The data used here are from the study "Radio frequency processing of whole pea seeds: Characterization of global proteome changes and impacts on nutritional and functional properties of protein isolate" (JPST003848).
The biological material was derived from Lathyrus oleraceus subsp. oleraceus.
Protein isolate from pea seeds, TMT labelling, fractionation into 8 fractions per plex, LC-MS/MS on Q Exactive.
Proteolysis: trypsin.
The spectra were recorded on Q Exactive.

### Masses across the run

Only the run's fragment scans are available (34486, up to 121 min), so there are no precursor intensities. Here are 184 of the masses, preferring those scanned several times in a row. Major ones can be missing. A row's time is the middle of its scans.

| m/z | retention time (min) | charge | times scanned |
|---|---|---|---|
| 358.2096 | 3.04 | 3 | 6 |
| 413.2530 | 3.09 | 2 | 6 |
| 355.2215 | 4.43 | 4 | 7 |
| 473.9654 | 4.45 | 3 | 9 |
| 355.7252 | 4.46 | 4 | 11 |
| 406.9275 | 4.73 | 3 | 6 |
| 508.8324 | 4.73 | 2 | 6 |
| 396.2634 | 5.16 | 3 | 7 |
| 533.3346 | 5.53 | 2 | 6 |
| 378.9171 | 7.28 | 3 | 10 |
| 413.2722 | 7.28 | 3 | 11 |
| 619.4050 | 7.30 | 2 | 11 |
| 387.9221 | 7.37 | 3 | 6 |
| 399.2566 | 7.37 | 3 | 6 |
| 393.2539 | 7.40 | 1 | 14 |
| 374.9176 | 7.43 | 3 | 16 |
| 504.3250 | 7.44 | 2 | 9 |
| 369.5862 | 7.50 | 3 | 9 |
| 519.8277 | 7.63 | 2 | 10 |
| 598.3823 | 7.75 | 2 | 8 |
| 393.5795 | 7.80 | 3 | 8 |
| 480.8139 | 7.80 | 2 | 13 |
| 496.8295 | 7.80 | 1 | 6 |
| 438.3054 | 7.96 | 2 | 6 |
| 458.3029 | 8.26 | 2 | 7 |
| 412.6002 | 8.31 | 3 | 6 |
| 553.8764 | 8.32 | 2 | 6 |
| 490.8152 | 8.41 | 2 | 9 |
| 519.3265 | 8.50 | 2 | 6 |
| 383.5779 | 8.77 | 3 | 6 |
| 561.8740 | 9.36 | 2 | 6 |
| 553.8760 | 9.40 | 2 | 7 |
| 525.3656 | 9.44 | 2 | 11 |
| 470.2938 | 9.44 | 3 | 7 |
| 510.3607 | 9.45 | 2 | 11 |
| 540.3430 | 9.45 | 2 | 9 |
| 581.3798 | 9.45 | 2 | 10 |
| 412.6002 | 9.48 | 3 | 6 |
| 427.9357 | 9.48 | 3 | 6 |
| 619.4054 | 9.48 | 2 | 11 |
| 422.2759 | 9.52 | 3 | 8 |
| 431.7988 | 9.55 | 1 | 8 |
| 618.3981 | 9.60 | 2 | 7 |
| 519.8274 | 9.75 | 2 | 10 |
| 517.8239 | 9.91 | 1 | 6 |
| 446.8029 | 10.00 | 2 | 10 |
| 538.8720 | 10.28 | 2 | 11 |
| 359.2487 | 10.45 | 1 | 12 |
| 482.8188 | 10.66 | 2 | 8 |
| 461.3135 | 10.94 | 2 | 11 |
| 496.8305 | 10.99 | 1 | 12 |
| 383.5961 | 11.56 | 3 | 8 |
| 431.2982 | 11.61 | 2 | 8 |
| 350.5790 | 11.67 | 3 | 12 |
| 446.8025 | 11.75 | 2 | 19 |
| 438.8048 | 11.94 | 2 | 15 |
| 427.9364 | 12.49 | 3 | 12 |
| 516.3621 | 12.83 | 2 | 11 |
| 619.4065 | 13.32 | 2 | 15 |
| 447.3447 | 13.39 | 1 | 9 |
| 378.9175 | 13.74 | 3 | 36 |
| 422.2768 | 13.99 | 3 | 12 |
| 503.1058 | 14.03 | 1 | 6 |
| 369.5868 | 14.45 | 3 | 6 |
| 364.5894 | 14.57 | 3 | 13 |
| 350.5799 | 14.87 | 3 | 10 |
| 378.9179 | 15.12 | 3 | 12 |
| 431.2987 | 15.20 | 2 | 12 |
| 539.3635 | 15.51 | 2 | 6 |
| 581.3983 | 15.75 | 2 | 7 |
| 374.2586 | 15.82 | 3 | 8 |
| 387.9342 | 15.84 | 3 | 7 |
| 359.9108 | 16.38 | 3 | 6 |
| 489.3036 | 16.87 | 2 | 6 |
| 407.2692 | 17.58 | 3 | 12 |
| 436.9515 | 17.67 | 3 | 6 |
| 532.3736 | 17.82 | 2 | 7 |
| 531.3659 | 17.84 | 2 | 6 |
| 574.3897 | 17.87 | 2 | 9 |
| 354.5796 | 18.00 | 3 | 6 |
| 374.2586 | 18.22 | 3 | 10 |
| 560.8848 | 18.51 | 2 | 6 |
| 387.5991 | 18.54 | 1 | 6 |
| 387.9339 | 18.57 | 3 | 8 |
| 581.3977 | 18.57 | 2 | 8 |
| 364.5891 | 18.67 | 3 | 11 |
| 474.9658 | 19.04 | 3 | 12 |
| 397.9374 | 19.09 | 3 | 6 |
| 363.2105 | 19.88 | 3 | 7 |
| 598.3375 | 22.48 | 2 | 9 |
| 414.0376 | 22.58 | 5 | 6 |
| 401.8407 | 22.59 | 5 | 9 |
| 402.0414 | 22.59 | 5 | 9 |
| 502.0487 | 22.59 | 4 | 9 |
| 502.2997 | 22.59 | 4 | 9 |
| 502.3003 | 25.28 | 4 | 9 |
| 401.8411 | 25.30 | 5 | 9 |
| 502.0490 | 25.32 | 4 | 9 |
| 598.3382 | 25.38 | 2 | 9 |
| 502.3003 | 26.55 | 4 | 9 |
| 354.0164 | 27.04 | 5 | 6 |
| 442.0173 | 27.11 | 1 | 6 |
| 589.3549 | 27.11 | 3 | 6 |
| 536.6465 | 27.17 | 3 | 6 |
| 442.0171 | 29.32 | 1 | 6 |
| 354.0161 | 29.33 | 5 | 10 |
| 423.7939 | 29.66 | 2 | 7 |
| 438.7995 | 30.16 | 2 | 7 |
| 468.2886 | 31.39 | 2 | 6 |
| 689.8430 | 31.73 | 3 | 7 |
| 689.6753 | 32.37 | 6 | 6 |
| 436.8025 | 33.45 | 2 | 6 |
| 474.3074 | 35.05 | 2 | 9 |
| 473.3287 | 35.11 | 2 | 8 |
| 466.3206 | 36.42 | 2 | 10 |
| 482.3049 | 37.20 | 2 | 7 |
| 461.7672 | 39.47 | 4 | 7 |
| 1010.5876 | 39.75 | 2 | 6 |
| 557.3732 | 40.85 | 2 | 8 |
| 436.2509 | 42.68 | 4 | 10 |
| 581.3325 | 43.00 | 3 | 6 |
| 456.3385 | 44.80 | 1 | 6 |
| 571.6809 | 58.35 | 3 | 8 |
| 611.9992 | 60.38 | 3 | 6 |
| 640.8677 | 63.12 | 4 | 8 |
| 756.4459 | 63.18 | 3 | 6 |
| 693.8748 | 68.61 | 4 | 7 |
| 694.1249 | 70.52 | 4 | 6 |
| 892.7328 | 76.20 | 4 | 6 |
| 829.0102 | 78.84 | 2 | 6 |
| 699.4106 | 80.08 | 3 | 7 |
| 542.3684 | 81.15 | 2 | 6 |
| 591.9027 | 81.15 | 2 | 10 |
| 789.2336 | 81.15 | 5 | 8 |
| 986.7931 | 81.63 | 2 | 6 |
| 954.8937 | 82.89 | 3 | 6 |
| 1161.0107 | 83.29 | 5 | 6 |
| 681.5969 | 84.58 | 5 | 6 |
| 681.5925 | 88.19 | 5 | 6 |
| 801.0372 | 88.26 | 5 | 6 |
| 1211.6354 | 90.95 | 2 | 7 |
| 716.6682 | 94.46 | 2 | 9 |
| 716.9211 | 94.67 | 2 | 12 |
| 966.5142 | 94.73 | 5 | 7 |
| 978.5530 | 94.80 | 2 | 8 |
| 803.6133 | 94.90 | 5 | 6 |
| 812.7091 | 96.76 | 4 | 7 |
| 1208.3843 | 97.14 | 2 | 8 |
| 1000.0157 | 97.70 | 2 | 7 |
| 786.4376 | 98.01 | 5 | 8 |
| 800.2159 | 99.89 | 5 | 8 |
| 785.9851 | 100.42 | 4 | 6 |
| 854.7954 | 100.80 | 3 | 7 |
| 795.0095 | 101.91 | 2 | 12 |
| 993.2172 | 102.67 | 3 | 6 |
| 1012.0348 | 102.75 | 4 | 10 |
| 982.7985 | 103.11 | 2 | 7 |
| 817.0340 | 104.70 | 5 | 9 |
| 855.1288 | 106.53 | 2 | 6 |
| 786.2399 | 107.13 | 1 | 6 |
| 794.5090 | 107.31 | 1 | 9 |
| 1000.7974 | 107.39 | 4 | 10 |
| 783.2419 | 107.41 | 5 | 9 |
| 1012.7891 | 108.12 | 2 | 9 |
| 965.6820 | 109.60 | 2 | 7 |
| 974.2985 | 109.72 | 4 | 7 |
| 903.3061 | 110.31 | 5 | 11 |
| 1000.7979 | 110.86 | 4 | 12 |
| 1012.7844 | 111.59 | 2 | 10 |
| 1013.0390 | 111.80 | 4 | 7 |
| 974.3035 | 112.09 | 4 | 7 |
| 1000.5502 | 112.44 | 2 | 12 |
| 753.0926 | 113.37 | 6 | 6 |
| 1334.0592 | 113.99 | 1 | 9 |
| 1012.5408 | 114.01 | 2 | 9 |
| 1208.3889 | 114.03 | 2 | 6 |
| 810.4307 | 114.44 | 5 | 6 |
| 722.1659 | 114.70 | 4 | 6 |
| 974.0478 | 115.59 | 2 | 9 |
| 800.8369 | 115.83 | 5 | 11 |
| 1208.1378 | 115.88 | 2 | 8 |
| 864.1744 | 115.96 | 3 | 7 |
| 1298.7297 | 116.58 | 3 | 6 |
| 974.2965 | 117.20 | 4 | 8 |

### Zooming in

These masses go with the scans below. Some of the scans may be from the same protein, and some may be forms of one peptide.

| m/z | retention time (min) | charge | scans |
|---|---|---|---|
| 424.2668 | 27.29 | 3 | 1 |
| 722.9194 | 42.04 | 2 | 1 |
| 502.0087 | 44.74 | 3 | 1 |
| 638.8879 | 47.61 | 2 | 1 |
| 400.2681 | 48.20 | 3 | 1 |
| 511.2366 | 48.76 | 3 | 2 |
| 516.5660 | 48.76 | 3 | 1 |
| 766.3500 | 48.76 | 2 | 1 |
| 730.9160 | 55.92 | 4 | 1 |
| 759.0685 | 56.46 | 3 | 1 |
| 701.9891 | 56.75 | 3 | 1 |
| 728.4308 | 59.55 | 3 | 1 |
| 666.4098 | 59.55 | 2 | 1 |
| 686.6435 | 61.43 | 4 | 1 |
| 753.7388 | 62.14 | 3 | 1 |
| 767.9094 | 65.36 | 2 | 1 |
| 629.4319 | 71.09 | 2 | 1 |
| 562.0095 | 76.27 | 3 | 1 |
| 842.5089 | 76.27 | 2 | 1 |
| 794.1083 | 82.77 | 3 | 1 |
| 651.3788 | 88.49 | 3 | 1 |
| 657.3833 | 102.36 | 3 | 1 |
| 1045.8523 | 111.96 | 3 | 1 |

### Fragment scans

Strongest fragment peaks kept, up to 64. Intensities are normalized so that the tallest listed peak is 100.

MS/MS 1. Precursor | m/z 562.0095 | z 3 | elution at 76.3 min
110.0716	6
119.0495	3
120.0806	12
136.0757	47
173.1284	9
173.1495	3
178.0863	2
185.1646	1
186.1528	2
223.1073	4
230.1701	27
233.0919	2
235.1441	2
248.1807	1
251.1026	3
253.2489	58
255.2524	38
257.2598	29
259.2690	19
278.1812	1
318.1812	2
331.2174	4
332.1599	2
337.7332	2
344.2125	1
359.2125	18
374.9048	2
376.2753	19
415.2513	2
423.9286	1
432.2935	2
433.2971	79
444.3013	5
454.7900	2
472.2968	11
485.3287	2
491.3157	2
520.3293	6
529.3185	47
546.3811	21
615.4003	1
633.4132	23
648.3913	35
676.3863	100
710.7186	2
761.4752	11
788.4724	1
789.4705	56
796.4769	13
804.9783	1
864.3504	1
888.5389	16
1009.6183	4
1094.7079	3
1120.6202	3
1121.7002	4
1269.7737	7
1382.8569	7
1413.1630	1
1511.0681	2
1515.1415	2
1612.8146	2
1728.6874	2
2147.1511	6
Ranking:
  [+229.1629]-EIGFIVYSIGK[+229.1629]	confident, 99%
Source protein: UDP-glucose 6-dehydrogenase (KIW84_036069, A0A9D4Y3M5)
Fragment ions: Imm-F (120.0806) | Imm-Y (136.0757) | int. YS-CO (223.1073) | tag ion (230.1701) | int. YS-H2O (233.0919) | int. YS (251.1026) | int. IGF (318.1812) | a1 (331.2174) | b1 (359.2125) | y1 (376.2753) | y2 (433.2971) | a2 (444.3013) | b2 (472.2968) | b3 (529.3185) | y3 (546.3811) | y4-H2O (615.4003) | y4 (633.4132) | a4 (648.3913) | b4 (676.3863) | a5 (761.4752) | b5 (789.4705) | y5 (796.4769) | b6 (888.5389) | b8-H2O (1120.6202)

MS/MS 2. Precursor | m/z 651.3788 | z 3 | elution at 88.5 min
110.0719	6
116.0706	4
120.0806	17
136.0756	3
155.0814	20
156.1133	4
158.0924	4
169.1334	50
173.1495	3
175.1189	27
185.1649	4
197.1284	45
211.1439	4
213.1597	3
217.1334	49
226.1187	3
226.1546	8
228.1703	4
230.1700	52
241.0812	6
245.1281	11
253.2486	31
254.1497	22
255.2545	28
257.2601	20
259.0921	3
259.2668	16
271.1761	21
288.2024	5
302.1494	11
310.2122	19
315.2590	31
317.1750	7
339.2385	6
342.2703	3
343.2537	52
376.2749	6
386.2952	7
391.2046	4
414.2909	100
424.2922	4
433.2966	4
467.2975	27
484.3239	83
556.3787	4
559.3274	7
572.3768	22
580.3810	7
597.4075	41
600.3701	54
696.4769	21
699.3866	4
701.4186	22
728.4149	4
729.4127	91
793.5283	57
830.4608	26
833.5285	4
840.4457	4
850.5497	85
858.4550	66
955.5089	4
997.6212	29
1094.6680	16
Ranking:
  [+229.1629]-IAWEEPFGPVLPVIR	confident, 99%
Source protein: NADP-dependent glyceraldehyde-3-phosphate dehydrogenase (GAPN, P81406)
Fragment ions: Imm-F (120.0806) | int. GP (155.0814) | y1-NH3 (158.0924) | int. PV-CO (169.1334) | y1 (175.1189) | int. VL-CO (185.1649) | int. PV (197.1284) | int. LP (211.1439) | int. VL (213.1597) | int. PF-CO (217.1334) | tag ion (230.1700) | int. EE-H2O (241.0812) | int. PF (245.1281) | int. GPV (254.1497) | int. EE (259.0921) | y2-NH3 (271.1761) | y2 (288.2024) | int. PFG (302.1494) | int. PVL (310.2122) | a1 (315.2590) | b1 (343.2537) | a2 (386.2952) | b2 (414.2909) | y4-NH3 (467.2975) | y4 (484.3239) | a3 (572.3768) | y5-NH3 (580.3810) | y5 (597.4075) | b3 (600.3701) | y6 (696.4769) | a4 (701.4186) | b4 (729.4127) | y7 (793.5283) | a5 (830.4608) | y8-NH3 (833.5285) | b5-H2O (840.4457) | y8 (850.5497) | b5 (858.4550) | b6 (955.5089) | y9 (997.6212) | y10 (1094.6680)

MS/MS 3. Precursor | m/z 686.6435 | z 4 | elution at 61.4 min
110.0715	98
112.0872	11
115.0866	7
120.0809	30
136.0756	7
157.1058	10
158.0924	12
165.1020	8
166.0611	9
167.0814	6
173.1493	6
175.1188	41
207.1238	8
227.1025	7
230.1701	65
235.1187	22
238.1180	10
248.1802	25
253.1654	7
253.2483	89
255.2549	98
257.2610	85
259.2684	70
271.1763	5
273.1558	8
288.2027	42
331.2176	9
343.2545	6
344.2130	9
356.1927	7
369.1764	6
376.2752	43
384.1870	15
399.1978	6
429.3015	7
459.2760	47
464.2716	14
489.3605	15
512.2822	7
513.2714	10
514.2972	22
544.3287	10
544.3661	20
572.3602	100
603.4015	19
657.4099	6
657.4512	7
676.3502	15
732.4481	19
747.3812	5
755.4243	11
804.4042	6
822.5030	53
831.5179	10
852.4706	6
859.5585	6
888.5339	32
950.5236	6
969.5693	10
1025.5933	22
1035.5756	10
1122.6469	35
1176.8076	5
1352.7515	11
Ranking:
  [+229.1629]-TQLIHFPSAQVGLPHGVENIK[+229.1629]	fairly confident, 90%
Source protein: a variant or close relative of Soyasapogenol B glucuronide galactosyltransferase (KIW84_034061, A0A9D4Y1Q5)
Fragment ions: Imm-H (110.0715) | Imm-F (120.0809) | int. PH-CO (207.1238) | tag ion (230.1701) | int. PH (235.1187) | b1 (331.2176) | int. AQVG (356.1927) | y1 (376.2752) | int. PSAQ (384.1870) | b2 (459.2760) | y2 (489.3605) | a3 (544.3661) | b3 (572.3602) | y3 (603.4015) | y4 (732.4481) | b5 (822.5030) | y5 (831.5179) | y6 (888.5339) | b6 (969.5693) | y7 (1025.5933) | y8 (1122.6469) | b10 (1352.7515)

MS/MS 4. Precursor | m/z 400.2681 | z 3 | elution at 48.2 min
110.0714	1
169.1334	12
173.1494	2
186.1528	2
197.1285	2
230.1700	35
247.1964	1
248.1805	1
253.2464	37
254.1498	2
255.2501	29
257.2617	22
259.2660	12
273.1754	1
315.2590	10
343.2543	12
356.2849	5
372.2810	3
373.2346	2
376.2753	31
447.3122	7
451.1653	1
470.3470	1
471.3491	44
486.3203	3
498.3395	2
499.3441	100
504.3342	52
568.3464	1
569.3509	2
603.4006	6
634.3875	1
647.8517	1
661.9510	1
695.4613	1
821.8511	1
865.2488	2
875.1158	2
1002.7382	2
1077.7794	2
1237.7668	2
Ranking:
  [+229.1629]-IGVPVGAK[+229.1629]	confident, 99%
Source protein: Soyasapogenol B glucuronide galactosyltransferase (KIW84_034061, A0A9D4Y1Q5)
Fragment ions: int. VP-CO (169.1334) | int. VP (197.1285) | tag ion (230.1700) | int. GVP (254.1498) | a1 (315.2590) | b1 (343.2543) | a2 (372.2810) | y1 (376.2753) | y2 (447.3122) | a3 (471.3491) | y3-H2O (486.3203) | b3 (499.3441) | y3 (504.3342) | y4 (603.4006) | b5 (695.4613)

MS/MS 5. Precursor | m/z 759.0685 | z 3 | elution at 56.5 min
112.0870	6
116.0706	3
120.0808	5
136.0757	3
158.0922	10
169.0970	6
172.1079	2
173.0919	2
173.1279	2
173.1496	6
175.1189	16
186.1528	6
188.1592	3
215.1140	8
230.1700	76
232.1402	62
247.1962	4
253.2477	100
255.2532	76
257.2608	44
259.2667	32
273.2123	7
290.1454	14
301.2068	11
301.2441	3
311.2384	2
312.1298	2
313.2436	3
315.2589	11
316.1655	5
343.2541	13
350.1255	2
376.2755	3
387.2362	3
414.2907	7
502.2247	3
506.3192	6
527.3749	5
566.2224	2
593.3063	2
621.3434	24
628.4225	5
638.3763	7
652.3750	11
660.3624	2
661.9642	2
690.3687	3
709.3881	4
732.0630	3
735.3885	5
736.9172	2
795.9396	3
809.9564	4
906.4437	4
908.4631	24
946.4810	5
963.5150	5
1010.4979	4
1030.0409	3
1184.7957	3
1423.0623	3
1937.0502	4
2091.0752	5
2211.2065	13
Ranking:
  [+229.1629]-IYDNM[+15.9949]QK[+229.1629]PAFVFDGR	confident, 99%
Source protein: UDP-glucose 6-dehydrogenase (KIW84_036069, A0A9D4Y3M5)
Fragment ions: Imm-R-NH3 (112.0870) | Imm-F (120.0808) | Imm-Y (136.0757) | y1-NH3 (158.0922) | y1 (175.1189) | y2-NH3 (215.1140) | tag ion (230.1700) | y2 (232.1402) | a1 (315.2589) | int. PAF (316.1655) | b1 (343.2541) | b2 (506.3192) | y5 (593.3063) | b3 (621.3434) | b4 (735.3885) | y8 (908.4631) | b6-CH4SO (946.4810)

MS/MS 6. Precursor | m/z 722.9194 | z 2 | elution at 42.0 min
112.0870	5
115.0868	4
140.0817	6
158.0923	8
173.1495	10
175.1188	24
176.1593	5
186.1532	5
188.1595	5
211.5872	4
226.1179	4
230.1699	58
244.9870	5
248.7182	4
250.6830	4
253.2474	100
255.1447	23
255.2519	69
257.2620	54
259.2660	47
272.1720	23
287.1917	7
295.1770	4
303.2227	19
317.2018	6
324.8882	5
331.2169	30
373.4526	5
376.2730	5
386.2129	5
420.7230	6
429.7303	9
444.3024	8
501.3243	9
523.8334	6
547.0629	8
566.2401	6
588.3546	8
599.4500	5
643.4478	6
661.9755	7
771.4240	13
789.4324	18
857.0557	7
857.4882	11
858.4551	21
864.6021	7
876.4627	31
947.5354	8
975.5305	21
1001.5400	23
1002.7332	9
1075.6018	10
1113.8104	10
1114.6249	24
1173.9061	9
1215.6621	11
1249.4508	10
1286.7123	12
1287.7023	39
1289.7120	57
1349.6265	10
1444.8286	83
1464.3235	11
Ranking:
  [+229.1629]-TLGSGGSSVVVPR	confident, 99%
Source protein: Ubiquitin-conjugating enzyme E2 variant 1D (KIW84_062282, A0A9D4W764)
Fragment ions: Imm-R-NH3 (112.0870) | y1-NH3 (158.0923) | y1 (175.1188) | tag ion (230.1699) | y2-NH3 (255.1447) | y2 (272.1720) | a1 (303.2227) | b1 (331.2169) | b2 (444.3024) | b3 (501.3243) | b4 (588.3546) | b7-H2O (771.4240) | b7 (789.4324) | y9 (857.4882) | b8-H2O (858.4551) | b8 (876.4627) | a9 (947.5354) | b9 (975.5305) | y11 (1001.5400) | y12 (1114.6249) | prec (1444.8286)

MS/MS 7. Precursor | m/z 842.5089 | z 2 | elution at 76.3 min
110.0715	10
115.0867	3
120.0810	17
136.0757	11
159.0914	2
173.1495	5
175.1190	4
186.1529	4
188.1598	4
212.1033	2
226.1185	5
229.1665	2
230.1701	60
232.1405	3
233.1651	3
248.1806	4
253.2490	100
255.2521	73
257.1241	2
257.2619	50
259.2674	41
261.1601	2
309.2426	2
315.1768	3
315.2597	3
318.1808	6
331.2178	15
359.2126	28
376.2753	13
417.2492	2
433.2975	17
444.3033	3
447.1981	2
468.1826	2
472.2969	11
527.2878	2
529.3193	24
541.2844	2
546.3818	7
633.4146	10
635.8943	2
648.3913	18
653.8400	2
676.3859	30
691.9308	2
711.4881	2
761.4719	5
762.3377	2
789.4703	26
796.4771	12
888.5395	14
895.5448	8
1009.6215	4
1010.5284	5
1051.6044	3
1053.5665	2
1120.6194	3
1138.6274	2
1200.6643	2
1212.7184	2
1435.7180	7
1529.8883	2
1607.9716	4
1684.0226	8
Same neutral mass as scan 1, at another charge and at about the same time. Shared peaks include that scan's b4, b5, b6, y1, y2, y3, y4 and y5.
Ranking:
  [+229.1629]-EIGFIVYSIGK[+229.1629]	confident, 99%
Source protein: UDP-glucose 6-dehydrogenase (KIW84_036069, A0A9D4Y3M5)
Fragment ions: Imm-F (120.0810) | Imm-Y (136.0757) | tag ion (230.1701) | int. IGF (318.1808) | a1 (331.2178) | b1 (359.2126) | y1 (376.2753) | int. GFIV (417.2492) | y2 (433.2975) | a2 (444.3033) | b2 (472.2969) | b3 (529.3193) | y3 (546.3818) | y4 (633.4146) | a4 (648.3913) | b4 (676.3859) | a5 (761.4719) | b5 (789.4703) | y5 (796.4771) | b6 (888.5395) | y6 (895.5448) | b7 (1051.6044) | b8-H2O (1120.6194) | b8 (1138.6274) | y9 (1212.7184)

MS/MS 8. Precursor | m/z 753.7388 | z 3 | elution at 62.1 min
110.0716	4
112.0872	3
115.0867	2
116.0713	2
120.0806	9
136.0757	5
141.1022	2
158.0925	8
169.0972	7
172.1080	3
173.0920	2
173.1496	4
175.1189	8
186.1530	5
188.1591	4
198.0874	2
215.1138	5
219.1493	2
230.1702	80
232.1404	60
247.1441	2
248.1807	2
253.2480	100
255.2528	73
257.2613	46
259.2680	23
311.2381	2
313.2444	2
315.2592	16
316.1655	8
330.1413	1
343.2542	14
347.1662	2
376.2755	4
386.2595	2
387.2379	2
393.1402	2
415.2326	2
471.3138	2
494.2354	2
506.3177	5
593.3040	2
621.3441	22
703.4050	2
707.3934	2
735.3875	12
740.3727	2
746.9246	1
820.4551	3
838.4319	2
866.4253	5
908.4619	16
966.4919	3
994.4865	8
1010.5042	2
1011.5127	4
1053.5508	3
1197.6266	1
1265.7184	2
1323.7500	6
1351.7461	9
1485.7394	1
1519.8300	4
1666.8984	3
Against scan 5, this peptide measures about 15.99 Da lighter. The peaks in common include scan 5's b1, b2, b3, b4, y1, y2, y5 and y8.
Ranking:
  [+229.1629]-IYDNMQK[+229.1629]PAFVFDGR	confident, 99%
Source protein: UDP-glucose 6-dehydrogenase (KIW84_036069, A0A9D4Y3M5)
Fragment ions: Imm-R-NH3 (112.0872) | Imm-F (120.0806) | Imm-Y (136.0757) | y1-NH3 (158.0925) | y1 (175.1189) | y2-NH3 (215.1138) | tag ion (230.1702) | y2 (232.1404) | a1 (315.2592) | int. PAF (316.1655) | y3-NH3 (330.1413) | b1 (343.2542) | y3 (347.1662) | int. YDN (393.1402) | int. PAFV (415.2326) | y4 (494.2354) | b2 (506.3177) | y5 (593.3040) | b3 (621.3441) | a4 (707.3934) | b4 (735.3875) | y6 (740.3727) | a5 (838.4319) | b5 (866.4253) | y8 (908.4619) | a6 (966.4919) | b6 (994.4865) | y9 (1265.7184) | a7 (1323.7500) | b7 (1351.7461) | b9 (1519.8300) | b10 (1666.8984)

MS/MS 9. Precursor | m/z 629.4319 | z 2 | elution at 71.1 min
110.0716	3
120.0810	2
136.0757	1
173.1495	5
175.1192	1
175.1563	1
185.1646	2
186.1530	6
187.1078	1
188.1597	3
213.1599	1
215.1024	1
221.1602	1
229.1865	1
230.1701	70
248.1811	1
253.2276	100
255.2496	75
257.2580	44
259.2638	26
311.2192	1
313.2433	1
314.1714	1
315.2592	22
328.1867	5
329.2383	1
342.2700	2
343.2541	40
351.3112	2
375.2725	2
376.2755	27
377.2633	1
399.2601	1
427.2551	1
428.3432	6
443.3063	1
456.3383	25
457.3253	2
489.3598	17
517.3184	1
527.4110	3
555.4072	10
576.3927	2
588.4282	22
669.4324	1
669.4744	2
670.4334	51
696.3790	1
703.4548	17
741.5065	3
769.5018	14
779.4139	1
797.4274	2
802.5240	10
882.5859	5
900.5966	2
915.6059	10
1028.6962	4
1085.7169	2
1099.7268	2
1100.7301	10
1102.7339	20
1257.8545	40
Ranking:
  [+229.1629]-LLVDVLK[+229.1629]	confident, 99%
Source protein: Soyasapogenol B glucuronide galactosyltransferase (KIW84_034061, A0A9D4Y1Q5)
Fragment ions: tag ion (230.1701) | int. VDV (314.1714) | a1 (315.2592) | int. LVD (328.1867) | b1 (343.2541) | y1 (376.2755) | int. LVDV (427.2551) | a2 (428.3432) | b2 (456.3383) | y2 (489.3598) | a3 (527.4110) | b3 (555.4072) | y3 (588.4282) | b4 (670.4334) | y4 (703.4548) | a5 (741.5065) | b5 (769.5018) | y5 (802.5240) | b6 (882.5859) | y6 (915.6059) | prec (1257.8545)

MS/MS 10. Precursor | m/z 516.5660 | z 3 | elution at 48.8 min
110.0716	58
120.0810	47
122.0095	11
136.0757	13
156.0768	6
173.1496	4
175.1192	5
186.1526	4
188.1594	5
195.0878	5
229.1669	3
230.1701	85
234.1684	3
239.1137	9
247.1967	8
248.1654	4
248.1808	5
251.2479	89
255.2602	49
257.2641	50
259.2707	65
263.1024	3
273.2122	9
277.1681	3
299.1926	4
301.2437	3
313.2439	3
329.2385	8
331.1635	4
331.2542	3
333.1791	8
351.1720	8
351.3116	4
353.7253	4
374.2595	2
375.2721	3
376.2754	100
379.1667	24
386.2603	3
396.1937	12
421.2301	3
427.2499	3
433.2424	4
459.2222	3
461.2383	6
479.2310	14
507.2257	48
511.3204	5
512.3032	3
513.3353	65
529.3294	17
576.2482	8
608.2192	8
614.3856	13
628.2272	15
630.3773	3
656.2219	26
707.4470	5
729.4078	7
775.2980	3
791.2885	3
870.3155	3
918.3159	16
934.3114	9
Ranking:
  [+229.1629]-C[+45.9877]QC[+45.9877]FDTH[+15.9949]K[+229.1629]	doubtful, 35%
Source protein: Seed trypsin/chymotrypsin inhibitor TI5-72 (TI572, Q41066) (or a close relative), if the peptide is right
Fragment ions: Imm-H (110.0716) | Imm-F (120.0810) | tag ion (230.1701) | a1 (351.1720) | y1 (376.2754) | b1 (379.1667) | a2 (479.2310) | b2 (507.2257) | y2-H2O (511.3204) | y2-NH3 (512.3032) | y2 (529.3294) | a3 (628.2272) | y3 (630.3773) | b3 (656.2219) | b5 (918.3159)

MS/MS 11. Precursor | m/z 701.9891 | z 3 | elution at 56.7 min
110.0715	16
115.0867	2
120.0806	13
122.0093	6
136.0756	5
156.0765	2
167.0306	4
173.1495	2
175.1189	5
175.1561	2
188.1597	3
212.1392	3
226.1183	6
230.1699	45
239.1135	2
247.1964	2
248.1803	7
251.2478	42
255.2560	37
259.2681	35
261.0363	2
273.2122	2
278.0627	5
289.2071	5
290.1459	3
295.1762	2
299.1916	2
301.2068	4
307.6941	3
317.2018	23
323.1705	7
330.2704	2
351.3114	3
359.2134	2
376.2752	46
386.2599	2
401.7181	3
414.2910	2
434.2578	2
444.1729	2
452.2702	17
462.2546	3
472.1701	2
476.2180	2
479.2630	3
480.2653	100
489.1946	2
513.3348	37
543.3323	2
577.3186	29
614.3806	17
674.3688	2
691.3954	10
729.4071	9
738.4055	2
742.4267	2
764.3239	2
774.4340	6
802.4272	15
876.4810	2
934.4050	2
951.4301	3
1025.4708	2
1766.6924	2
Ranking:
  [+229.1629]-SYPPQC[+45.9877]QC[+45.9877]FDTHK[+229.1629]	fairly confident, 90%
Source protein: Seed trypsin/chymotrypsin inhibitor TI5-72 (TI572, Q41066)
Fragment ions: Imm-H (110.0715) | Imm-F (120.0806) | Imm-Y (136.0756) | int. PQ (226.1183) | tag ion (230.1699) | int. TH (239.1135) | int. QC[+45.9877] (278.0627) | a1 (289.2071) | y3^2 (307.6941) | b1 (317.2018) | int. PPQ (323.1705) | y1 (376.2752) | a2 (452.2702) | b2-H2O (462.2546) | int. PPQC[+45.9877] (472.1701) | b2 (480.2653) | y2 (513.3348) | b3 (577.3186) | y3 (614.3806) | b4 (674.3688) | y4 (729.4071) | y10^2 (764.3239) | a5 (774.4340) | b5 (802.4272) | y5 (876.4810) | b6-NH3 (934.4050) | b6 (951.4301) | y6 (1025.4708)

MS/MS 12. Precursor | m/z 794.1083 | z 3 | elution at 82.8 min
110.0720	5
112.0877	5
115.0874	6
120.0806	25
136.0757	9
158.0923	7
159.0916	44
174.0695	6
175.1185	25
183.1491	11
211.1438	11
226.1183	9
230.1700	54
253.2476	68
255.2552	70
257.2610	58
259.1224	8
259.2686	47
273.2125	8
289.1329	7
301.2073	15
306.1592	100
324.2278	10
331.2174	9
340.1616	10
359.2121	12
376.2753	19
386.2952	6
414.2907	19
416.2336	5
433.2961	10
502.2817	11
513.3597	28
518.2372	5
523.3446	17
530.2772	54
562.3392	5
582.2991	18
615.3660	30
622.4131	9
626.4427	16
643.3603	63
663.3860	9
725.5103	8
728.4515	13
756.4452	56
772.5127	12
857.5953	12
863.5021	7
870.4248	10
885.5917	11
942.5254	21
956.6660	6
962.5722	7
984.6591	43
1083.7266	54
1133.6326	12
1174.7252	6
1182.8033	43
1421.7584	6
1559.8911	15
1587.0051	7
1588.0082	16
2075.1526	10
Ranking:
  [+229.1629]-EGNLIWPLLLDNVRPDMR	confident, 99%
Source protein: NADP-dependent glyceraldehyde-3-phosphate dehydrogenase (GAPN, P81406)
Fragment ions: Imm-R-NH3 (112.0877) | y1-NH3 (158.0923) | Imm-W (159.0916) | y1 (175.1185) | tag ion (230.1700) | y2-NH3 (289.1329) | y2 (306.1592) | int. PLL (324.2278) | a1 (331.2174) | b1 (359.2121) | b2 (416.2336) | a3 (502.2817) | y4 (518.2372) | b3 (530.2772) | a4 (615.3660) | b4 (643.3603) | a5 (728.4515) | b5 (756.4452) | y7-NH3 (870.4248) | b6 (942.5254) | y12-NH3 (1421.7584) | b16 (2075.1526)
Probably co-isolated: [+229.1629]-AIVIVTVTEGK[+229.1629] (2+), giving y1 (376.2753) | b2 (414.2907) | y2 (433.2961) | b3 (513.3597) | y3 (562.3392) | b4 (626.4427) | y4 (663.3860) | b5 (725.5103) | y6 (863.5021) | y7 (962.5722) | y9 (1174.7252)

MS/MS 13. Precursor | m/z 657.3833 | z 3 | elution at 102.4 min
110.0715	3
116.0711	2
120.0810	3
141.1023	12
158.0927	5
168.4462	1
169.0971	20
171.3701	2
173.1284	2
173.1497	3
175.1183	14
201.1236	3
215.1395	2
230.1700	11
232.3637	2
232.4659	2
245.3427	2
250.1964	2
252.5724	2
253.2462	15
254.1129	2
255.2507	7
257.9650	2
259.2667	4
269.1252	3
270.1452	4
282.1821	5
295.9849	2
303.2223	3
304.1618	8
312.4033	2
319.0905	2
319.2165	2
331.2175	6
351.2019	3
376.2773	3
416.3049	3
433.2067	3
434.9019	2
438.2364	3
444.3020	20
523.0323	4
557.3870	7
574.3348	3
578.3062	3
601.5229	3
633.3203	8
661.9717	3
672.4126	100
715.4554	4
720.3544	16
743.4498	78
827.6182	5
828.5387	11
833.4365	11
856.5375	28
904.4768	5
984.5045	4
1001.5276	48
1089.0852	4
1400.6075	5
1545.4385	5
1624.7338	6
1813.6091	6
Ranking:
  [+229.1629]-TLLDALIPALSSLEER	confident, 99%
Source protein: 3,4-dihydroxy-2-butanone kinase (KIW84_013494, A0A9D5BK77)
Fragment ions: int. PA-CO (141.1023) | y1-NH3 (158.0927) | int. PA (169.0971) | int. LS-CO (173.1284) | y1 (175.1183) | int. LS (201.1236) | tag ion (230.1700) | int. IPA (282.1821) | a1 (303.2223) | y2 (304.1618) | b1 (331.2175) | a2 (416.3049) | y3 (433.2067) | b2 (444.3020) | b3 (557.3870) | y5 (633.3203) | b4 (672.4126) | a5 (715.4554) | y6 (720.3544) | b5 (743.4498) | a6 (828.5387) | y7 (833.4365) | b6 (856.5375) | y8 (904.4768) | y9-NH3 (984.5045) | y9 (1001.5276)

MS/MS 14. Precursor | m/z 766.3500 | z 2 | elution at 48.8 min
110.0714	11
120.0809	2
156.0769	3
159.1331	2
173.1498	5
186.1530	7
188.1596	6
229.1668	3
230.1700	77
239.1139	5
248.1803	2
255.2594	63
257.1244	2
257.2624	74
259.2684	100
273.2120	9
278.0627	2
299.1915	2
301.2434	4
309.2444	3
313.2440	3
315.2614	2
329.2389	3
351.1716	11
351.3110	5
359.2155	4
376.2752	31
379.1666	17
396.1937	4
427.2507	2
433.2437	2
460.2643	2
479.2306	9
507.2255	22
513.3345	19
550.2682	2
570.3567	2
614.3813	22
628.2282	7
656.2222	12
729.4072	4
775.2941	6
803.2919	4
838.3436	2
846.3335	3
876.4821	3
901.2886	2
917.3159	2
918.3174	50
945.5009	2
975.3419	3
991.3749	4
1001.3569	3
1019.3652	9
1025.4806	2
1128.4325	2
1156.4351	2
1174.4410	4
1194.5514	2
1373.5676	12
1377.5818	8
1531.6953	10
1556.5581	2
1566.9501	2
Relative to scan 11, the neutral mass is about 572.26 Da lighter. Recurring here: scan 11's y1, y2, y3, y4, y5 and y6. Moved by the same mass: scan 11's b6 to 379.1666 (b1 here).
Ranking:
  [+229.1629]-C[+45.9877]QC[+45.9877]FDTHK[+229.1629]	fairly confident, 90%
Source protein: Seed trypsin/chymotrypsin inhibitor TI5-72 (TI572, Q41066) (or a close relative)
Fragment ions: Imm-H (110.0714) | Imm-F (120.0809) | tag ion (230.1700) | a1 (351.1716) | y1 (376.2752) | b1 (379.1666) | a2 (479.2306) | b2 (507.2255) | y2 (513.3345) | y3 (614.3813) | a3 (628.2282) | b3 (656.2222) | y4 (729.4072) | a4 (775.2941) | b4 (803.2919) | y5 (876.4821) | b5-NH3 (901.2886) | b5 (918.3174) | a6 (991.3749) | b6-H2O (1001.3569) | b6 (1019.3652) | y6 (1025.4806) | prec (1531.6953)

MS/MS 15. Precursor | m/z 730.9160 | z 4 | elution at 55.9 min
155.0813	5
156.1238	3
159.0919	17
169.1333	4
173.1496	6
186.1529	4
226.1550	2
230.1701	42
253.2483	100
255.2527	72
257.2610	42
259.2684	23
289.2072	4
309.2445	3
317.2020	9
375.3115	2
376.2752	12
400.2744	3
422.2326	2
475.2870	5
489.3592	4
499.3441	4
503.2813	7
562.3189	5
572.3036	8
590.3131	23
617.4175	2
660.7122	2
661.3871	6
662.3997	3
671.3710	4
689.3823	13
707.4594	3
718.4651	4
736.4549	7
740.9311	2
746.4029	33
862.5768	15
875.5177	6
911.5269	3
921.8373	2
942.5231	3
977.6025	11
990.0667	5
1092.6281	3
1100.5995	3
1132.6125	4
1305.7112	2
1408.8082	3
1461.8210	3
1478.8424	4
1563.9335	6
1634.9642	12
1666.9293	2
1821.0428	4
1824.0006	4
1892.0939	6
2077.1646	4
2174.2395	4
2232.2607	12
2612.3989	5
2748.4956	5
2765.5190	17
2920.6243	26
Ranking:
  [+229.1629]-SWSVGPVSAWANK[+229.1629]DDEK[+229.1629]K[+229.1629]	confident, 99%
Source protein: Soyasapogenol B glucuronide galactosyltransferase (KIW84_034061, A0A9D4Y1Q5)
Fragment ions: Imm-W (159.0919) | tag ion (230.1701) | a1 (289.2072) | b1 (317.2020) | y1 (376.2752) | a2 (475.2870) | b2 (503.2813) | a3 (562.3189) | b3-H2O (572.3036) | b3 (590.3131) | a4 (661.3871) | b4-H2O (671.3710) | b4 (689.3823) | b5 (746.4029) | y3 (862.5768) | b7 (942.5231) | y4 (977.6025) | y11^2 (990.0667) | y5 (1092.6281) | b9 (1100.5995) | y7 (1563.9335) | y8 (1634.9642) | y9 (1821.0428) | y10 (1892.0939) | y14 (2232.2607) | prec (2920.6243)

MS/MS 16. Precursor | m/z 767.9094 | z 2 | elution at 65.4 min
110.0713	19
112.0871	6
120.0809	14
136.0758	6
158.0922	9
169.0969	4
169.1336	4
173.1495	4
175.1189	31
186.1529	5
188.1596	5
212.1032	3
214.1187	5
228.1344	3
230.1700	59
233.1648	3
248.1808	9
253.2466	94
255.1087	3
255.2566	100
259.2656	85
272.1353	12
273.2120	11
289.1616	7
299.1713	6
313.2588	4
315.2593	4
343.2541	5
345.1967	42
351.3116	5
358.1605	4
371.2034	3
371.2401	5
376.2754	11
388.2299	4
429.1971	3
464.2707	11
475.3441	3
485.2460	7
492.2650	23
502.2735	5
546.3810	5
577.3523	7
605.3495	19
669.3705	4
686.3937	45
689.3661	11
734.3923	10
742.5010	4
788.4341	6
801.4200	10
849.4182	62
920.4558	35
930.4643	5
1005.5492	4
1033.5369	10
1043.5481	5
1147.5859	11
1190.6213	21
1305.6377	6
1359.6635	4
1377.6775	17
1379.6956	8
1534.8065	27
Ranking:
  [+229.1629]-DFLEDALNVNR	leaning, 75%
Fragment ions: Imm-R-NH3 (112.0871) | Imm-F (120.0809) | y1-NH3 (158.0922) | y1 (175.1189) | int. NV (214.1187) | int. LN (228.1344) | tag ion (230.1700) | y2-NH3 (272.1353) | y2 (289.1616) | int. ALN (299.1713) | b1 (345.1967) | int. LED (358.1605) | y3-NH3 (371.2034) | y3 (388.2299) | int. LEDA (429.1971) | a2 (464.2707) | y4-NH3 (485.2460) | b2 (492.2650) | y4 (502.2735) | a3 (577.3523) | b3 (605.3495) | y6-NH3 (669.3705) | y6 (686.3937) | b4 (734.3923) | y7 (801.4200) | b5 (849.4182) | b6 (920.4558) | y8 (930.4643) | a7 (1005.5492) | b7 (1033.5369) | y9 (1043.5481) | b8 (1147.5859) | y10 (1190.6213) | prec (1534.8065)

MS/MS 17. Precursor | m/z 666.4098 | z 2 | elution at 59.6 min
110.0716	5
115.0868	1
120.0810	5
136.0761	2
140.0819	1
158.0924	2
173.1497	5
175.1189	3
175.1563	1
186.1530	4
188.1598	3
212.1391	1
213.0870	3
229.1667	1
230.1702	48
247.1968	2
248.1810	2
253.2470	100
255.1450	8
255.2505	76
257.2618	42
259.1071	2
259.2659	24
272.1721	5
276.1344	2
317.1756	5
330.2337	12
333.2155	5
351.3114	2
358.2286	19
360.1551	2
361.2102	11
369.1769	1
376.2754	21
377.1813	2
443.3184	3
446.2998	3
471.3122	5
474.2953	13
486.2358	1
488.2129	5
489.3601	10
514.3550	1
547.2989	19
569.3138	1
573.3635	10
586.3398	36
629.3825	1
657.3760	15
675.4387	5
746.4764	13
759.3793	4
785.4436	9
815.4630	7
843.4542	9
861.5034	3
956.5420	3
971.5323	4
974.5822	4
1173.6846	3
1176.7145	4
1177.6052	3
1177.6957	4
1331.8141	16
Ranking:
  [+229.1629]-QLDAWLK[+229.1629]	confident, 99%
Source protein: UDP-glucose 6-dehydrogenase (KIW84_036069, A0A9D4Y3M5)
Fragment ions: tag ion (230.1702) | a1 (330.2337) | b1 (358.2286) | y1 (376.2754) | a2 (443.3184) | b2 (471.3122) | int. LDAW (486.2358) | y2 (489.3601) | b3-NH3 (569.3138) | b3 (586.3398) | a4 (629.3825) | b4 (657.3760) | y3 (675.4387) | y4 (746.4764) | a5 (815.4630) | b5 (843.4542) | y5 (861.5034) | b6 (956.5420) | y6 (974.5822) | prec (1331.8141)
Probably co-isolated: [+229.1629]-MIVPDFQPR (2+), giving y1 (175.1189) | y2 (272.1721) | b2 (474.2953) | y4 (547.2989) | b3 (573.3635) | y6 (759.3793) | b5 (785.4436) | y8 (971.5323)

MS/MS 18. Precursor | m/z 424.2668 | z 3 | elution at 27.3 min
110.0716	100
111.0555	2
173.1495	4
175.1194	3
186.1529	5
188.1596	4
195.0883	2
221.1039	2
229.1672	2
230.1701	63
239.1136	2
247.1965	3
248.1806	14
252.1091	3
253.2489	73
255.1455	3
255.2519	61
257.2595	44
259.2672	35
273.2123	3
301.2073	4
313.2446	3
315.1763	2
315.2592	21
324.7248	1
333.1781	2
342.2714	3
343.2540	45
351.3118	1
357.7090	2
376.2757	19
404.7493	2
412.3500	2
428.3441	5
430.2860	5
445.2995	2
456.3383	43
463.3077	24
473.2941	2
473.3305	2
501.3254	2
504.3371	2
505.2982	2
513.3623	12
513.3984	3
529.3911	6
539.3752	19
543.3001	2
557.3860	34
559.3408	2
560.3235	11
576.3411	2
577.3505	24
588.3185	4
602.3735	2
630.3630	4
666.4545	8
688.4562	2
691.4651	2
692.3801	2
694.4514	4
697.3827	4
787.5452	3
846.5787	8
Ranking:
  [+229.1629]-ILTHNSK[+229.1629]	confident, 99%
Source protein: UDP-glucose 6-dehydrogenase (KIW84_036069, A0A9D4Y3M5)
Fragment ions: Imm-H (110.0716) | int. TH-H2O (221.1039) | tag ion (230.1701) | int. TH (239.1136) | int. HN (252.1091) | a1 (315.2592) | b1 (343.2540) | y4^2 (357.7090) | y1 (376.2757) | b5^2 (404.7493) | a2 (428.3441) | y2-H2O (445.2995) | b2 (456.3383) | y2 (463.3077) | a3 (529.3911) | b3-H2O (539.3752) | b3 (557.3860) | y3-H2O (559.3408) | y3-NH3 (560.3235) | y3 (577.3505) | a4 (666.4545) | b4 (694.4514) | y4-NH3 (697.3827)

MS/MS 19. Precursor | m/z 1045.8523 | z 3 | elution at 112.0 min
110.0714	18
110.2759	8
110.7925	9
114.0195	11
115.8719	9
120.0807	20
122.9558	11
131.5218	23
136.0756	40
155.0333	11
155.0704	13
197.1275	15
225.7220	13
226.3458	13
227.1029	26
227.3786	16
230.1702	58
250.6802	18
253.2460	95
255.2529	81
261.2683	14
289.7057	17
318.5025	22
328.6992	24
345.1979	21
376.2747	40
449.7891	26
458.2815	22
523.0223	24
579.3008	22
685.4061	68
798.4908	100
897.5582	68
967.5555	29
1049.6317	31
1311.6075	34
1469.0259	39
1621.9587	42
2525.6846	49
Ranking:
  [+229.1629]-DILNLVYIC[+45.9877]EC[+45.9877]N[+0.9840]GLPEVAEYWK[+229.1629]	tentative, 60%
  [+229.1629]-DILNLVYIC[+45.9877]EC[+45.9877]NGLPEVAEYWK[+229.1629] picked at isotope +1	doubtful, 15%
Source protein: UDP-glucose 6-dehydrogenase (KIW84_036069, A0A9D4Y3M5), if the peptide is right
Fragment ions for the first candidate: Imm-Y (136.0756) | tag ion (230.1702) | b1 (345.1979) | y1 (376.2747) | b2 (458.2815) | b4 (685.4061) | b5 (798.4908) | b6 (897.5582)

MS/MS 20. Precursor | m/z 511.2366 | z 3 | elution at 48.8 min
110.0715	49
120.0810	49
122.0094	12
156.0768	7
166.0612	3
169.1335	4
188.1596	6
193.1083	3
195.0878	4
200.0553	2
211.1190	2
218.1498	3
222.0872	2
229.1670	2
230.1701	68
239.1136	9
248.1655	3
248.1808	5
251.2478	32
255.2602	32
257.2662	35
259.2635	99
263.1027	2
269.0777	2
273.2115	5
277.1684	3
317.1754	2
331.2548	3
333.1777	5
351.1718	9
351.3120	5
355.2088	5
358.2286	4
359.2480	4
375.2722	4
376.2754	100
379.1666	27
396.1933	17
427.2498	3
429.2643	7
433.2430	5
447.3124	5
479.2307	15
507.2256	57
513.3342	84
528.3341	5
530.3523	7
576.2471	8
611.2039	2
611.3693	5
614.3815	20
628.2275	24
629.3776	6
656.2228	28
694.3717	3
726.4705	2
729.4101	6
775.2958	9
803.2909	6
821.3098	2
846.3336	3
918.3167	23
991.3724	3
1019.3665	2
Same neutral mass as scan 14, at another charge and at about the same time. The peaks in common include that scan's b3, b4, b5, b6, y1, y2, y3 and y4.
Ranking:
  [+229.1629]-C[+45.9877]QC[+45.9877]FDTHK[+229.1629]	fairly confident, 90%
Source protein: Seed trypsin/chymotrypsin inhibitor TI5-72 (TI572, Q41066) (or a close relative)
Fragment ions: Imm-H (110.0715) | Imm-F (120.0810) | int. TH-CO (211.1190) | tag ion (230.1701) | int. TH (239.1136) | int. FD (263.1027) | a1 (351.1718) | y1-NH3 (359.2480) | y1 (376.2754) | b1 (379.1666) | a2 (479.2307) | b2 (507.2256) | y2 (513.3342) | y3 (614.3815) | a3 (628.2275) | b3 (656.2228) | y4 (729.4101) | a4 (775.2958) | b4 (803.2909) | b5 (918.3167) | a6 (991.3724) | b6 (1019.3665)

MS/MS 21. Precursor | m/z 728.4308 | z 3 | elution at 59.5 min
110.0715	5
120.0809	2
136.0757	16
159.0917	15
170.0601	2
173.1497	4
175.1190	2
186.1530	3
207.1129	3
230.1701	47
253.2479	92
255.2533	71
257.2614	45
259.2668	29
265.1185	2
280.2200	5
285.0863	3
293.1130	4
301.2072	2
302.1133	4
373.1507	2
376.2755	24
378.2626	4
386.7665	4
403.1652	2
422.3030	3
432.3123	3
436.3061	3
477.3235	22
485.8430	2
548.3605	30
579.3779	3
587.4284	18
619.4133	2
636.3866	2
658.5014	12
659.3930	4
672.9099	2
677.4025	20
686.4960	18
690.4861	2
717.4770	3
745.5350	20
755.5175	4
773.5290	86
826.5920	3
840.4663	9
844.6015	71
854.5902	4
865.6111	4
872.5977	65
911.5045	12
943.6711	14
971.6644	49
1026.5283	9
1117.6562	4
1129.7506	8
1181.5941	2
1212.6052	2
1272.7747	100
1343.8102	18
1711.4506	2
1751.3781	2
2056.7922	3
Ranking:
  [+229.1629]-K[+229.1629]VSVVWDAYEATK[+229.1629]	confident, 99%
Source protein: UDP-glucose 6-dehydrogenase (KIW84_036069, A0A9D4Y3M5)
Fragment ions: Imm-Y (136.0757) | Imm-W (159.0917) | tag ion (230.1701) | int. YE-CO (265.1185) | int. YE (293.1130) | int. WD (302.1133) | int. WDA (373.1507) | y1 (376.2755) | b3-H2O^2 (378.2626) | y2 (477.3235) | y3 (548.3605) | b6^2 (579.3779) | b1 (587.4284) | a2 (658.5014) | y4-H2O (659.3930) | y4 (677.4025) | b2 (686.4960) | a3 (745.5350) | b3-H2O (755.5175) | b3 (773.5290) | y5 (840.4663) | a4 (844.6015) | b4-H2O (854.5902) | b4 (872.5977) | y6 (911.5045) | a5 (943.6711) | b5 (971.6644) | y7 (1026.5283) | y8 (1212.6052) | b7 (1272.7747) | b8 (1343.8102)

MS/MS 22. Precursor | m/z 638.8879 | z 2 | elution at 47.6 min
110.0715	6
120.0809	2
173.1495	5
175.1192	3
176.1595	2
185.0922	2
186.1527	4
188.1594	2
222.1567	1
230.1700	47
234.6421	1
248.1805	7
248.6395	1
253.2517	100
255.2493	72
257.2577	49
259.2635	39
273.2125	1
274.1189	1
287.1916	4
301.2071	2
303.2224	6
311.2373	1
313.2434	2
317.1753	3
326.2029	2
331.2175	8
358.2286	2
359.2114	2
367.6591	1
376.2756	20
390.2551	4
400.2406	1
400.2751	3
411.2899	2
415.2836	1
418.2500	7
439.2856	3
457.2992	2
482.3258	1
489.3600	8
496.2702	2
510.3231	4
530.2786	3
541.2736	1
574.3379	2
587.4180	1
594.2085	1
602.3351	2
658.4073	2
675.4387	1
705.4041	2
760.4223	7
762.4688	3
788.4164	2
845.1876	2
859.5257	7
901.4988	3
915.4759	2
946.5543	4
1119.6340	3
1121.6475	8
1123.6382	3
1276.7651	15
Ranking:
  [+229.1629]-TSPSWLK[+229.1629]	confident, 99%
Source protein: a variant or close relative of Small ribosomal subunit protein uS15 (RPS13, P46298)
Fragment ions: tag ion (230.1700) | a1 (303.2224) | b1 (331.2175) | y1 (376.2756) | a2 (390.2551) | b2-H2O (400.2406) | b2 (418.2500) | y2 (489.3600) | a4 (574.3379) | b4 (602.3351) | y3-NH3 (658.4073) | y3 (675.4387) | a5 (760.4223) | y4 (762.4688) | b5 (788.4164) | y5 (859.5257) | b6 (901.4988) | y6 (946.5543) | prec (1276.7651)

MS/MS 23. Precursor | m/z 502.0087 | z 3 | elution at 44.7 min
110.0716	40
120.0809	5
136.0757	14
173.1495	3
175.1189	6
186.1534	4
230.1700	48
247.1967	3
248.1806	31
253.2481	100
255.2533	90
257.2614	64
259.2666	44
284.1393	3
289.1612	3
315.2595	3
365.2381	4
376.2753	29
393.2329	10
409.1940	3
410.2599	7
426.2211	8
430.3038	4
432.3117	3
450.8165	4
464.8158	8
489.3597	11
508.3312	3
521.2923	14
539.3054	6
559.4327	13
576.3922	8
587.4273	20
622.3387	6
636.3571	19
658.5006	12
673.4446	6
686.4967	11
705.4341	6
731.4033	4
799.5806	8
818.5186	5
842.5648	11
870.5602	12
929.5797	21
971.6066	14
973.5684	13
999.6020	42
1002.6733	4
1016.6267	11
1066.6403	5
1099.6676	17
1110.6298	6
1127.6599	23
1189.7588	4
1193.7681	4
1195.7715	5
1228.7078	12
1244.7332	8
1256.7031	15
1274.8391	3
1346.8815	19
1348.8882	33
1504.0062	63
Ranking:
  [+229.1629]-K[+229.1629]VLESIK[+229.1629]	fairly confident, 90%
Source protein: Proliferating cell nuclear antigen (PCNA, O82134)
Fragment ions: tag ion (230.1700) | y1 (376.2753) | b4^2 (464.8158) | y2 (489.3597) | b5^2 (508.3312) | a1 (559.4327) | y3 (576.3922) | b1 (587.4273) | a2 (658.5006) | b2 (686.4967) | y4 (705.4341) | b3 (799.5806) | y5 (818.5186) | prec (1504.0062)

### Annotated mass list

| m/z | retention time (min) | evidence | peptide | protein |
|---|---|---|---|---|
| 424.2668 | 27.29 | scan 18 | [+229.1629]-ILTHNSK[+229.1629] | UDP-glucose 6-dehydrogenase (A0A9D4Y3M5) |
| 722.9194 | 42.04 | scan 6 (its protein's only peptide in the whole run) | [+229.1629]-TLGSGGSSVVVPR | Ubiquitin-conjugating enzyme E2 variant 1D (A0A9D4W764) (rests on one peptide) |
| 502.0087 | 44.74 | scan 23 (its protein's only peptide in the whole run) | [+229.1629]-K[+229.1629]VLESIK[+229.1629] | PCNA (rests on one peptide) |
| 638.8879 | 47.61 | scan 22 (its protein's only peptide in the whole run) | [+229.1629]-TSPSWLK[+229.1629] | a variant or close relative of RPS13 (rests on one peptide) |
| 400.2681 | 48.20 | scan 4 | [+229.1629]-IGVPVGAK[+229.1629] | Soyasapogenol B glucuronide galactosyltransferase (A0A9D4Y1Q5) |
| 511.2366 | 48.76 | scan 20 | [+229.1629]-C[+45.9877]QC[+45.9877]FDTHK[+229.1629] | TI572 (or a close relative) |
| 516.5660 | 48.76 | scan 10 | [+229.1629]-C[+45.9877]QC[+45.9877]FDTH[+15.9949]K[+229.1629] (only a guess) | TI572 (or a close relative), if the peptide is right |
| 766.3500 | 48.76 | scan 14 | [+229.1629]-C[+45.9877]QC[+45.9877]FDTHK[+229.1629] | TI572 (or a close relative) |
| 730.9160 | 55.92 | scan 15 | [+229.1629]-SWSVGPVSAWANK[+229.1629]DDEK[+229.1629]K[+229.1629] | Soyasapogenol B glucuronide galactosyltransferase (A0A9D4Y1Q5) |
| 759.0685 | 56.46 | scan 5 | [+229.1629]-IYDNM[+15.9949]QK[+229.1629]PAFVFDGR | UDP-glucose 6-dehydrogenase (A0A9D4Y3M5) |
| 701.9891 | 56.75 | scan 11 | [+229.1629]-SYPPQC[+45.9877]QC[+45.9877]FDTHK[+229.1629] | TI572 |
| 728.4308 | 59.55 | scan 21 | [+229.1629]-K[+229.1629]VSVVWDAYEATK[+229.1629] | UDP-glucose 6-dehydrogenase (A0A9D4Y3M5) |
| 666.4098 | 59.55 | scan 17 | [+229.1629]-QLDAWLK[+229.1629] | UDP-glucose 6-dehydrogenase (A0A9D4Y3M5) |
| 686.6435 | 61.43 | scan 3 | [+229.1629]-TQLIHFPSAQVGLPHGVENIK[+229.1629] | a variant or close relative of Soyasapogenol B glucuronide galactosyltransferase (A0A9D4Y1Q5) |
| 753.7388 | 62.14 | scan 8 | [+229.1629]-IYDNMQK[+229.1629]PAFVFDGR | UDP-glucose 6-dehydrogenase (A0A9D4Y3M5) |
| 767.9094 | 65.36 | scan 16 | [+229.1629]-DFLEDALNVNR (uncertain) | - |
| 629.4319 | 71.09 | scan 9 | [+229.1629]-LLVDVLK[+229.1629] | Soyasapogenol B glucuronide galactosyltransferase (A0A9D4Y1Q5) |
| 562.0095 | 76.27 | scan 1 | [+229.1629]-EIGFIVYSIGK[+229.1629] | UDP-glucose 6-dehydrogenase (A0A9D4Y3M5) |
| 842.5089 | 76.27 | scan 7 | [+229.1629]-EIGFIVYSIGK[+229.1629] | UDP-glucose 6-dehydrogenase (A0A9D4Y3M5) |
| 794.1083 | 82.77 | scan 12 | [+229.1629]-EGNLIWPLLLDNVRPDMR | GAPN |
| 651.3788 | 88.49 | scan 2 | [+229.1629]-IAWEEPFGPVLPVIR | GAPN |
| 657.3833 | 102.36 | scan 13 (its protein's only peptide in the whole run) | [+229.1629]-TLLDALIPALSSLEER | 3,4-dihydroxy-2-butanone kinase (A0A9D5BK77) (rests on one peptide) |
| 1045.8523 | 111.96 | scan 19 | [+229.1629]-DILNLVYIC[+45.9877]EC[+45.9877]N[+0.9840]GLPEVAEYWK[+229.1629] (uncertain) | UDP-glucose 6-dehydrogenase (A0A9D4Y3M5), if the peptide is right |

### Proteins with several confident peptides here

- Scans 1, 5, 7, 8, 17, 18 and 21: 5 peptides of UDP-glucose 6-dehydrogenase (KIW84_036069, A0A9D4Y3M5). These scans cover residues 140-146, 399-411, 433-447 and 457-474 of its 480 residues. Scan 19 may belong here too.
- Scans 2 and 12: 2 peptides of NADP-dependent glyceraldehyde-3-phosphate dehydrogenase (GAPN, P81406). These scans cover residues 369-401 of its 496 residues.
- Scans 3, 4, 9 and 15: 4 peptides of Soyasapogenol B glucuronide galactosyltransferase (KIW84_034061, A0A9D4Y1Q5) or of its close relatives.
- Scans 11, 14 and 20: 2 peptides of Seed trypsin/chymotrypsin inhibitor TI5-72 (TI572, Q41066). These scans cover residues 85-97 of its 114 residues. 1 of the peptides could also come from a close relative. Scan 10 may belong here too.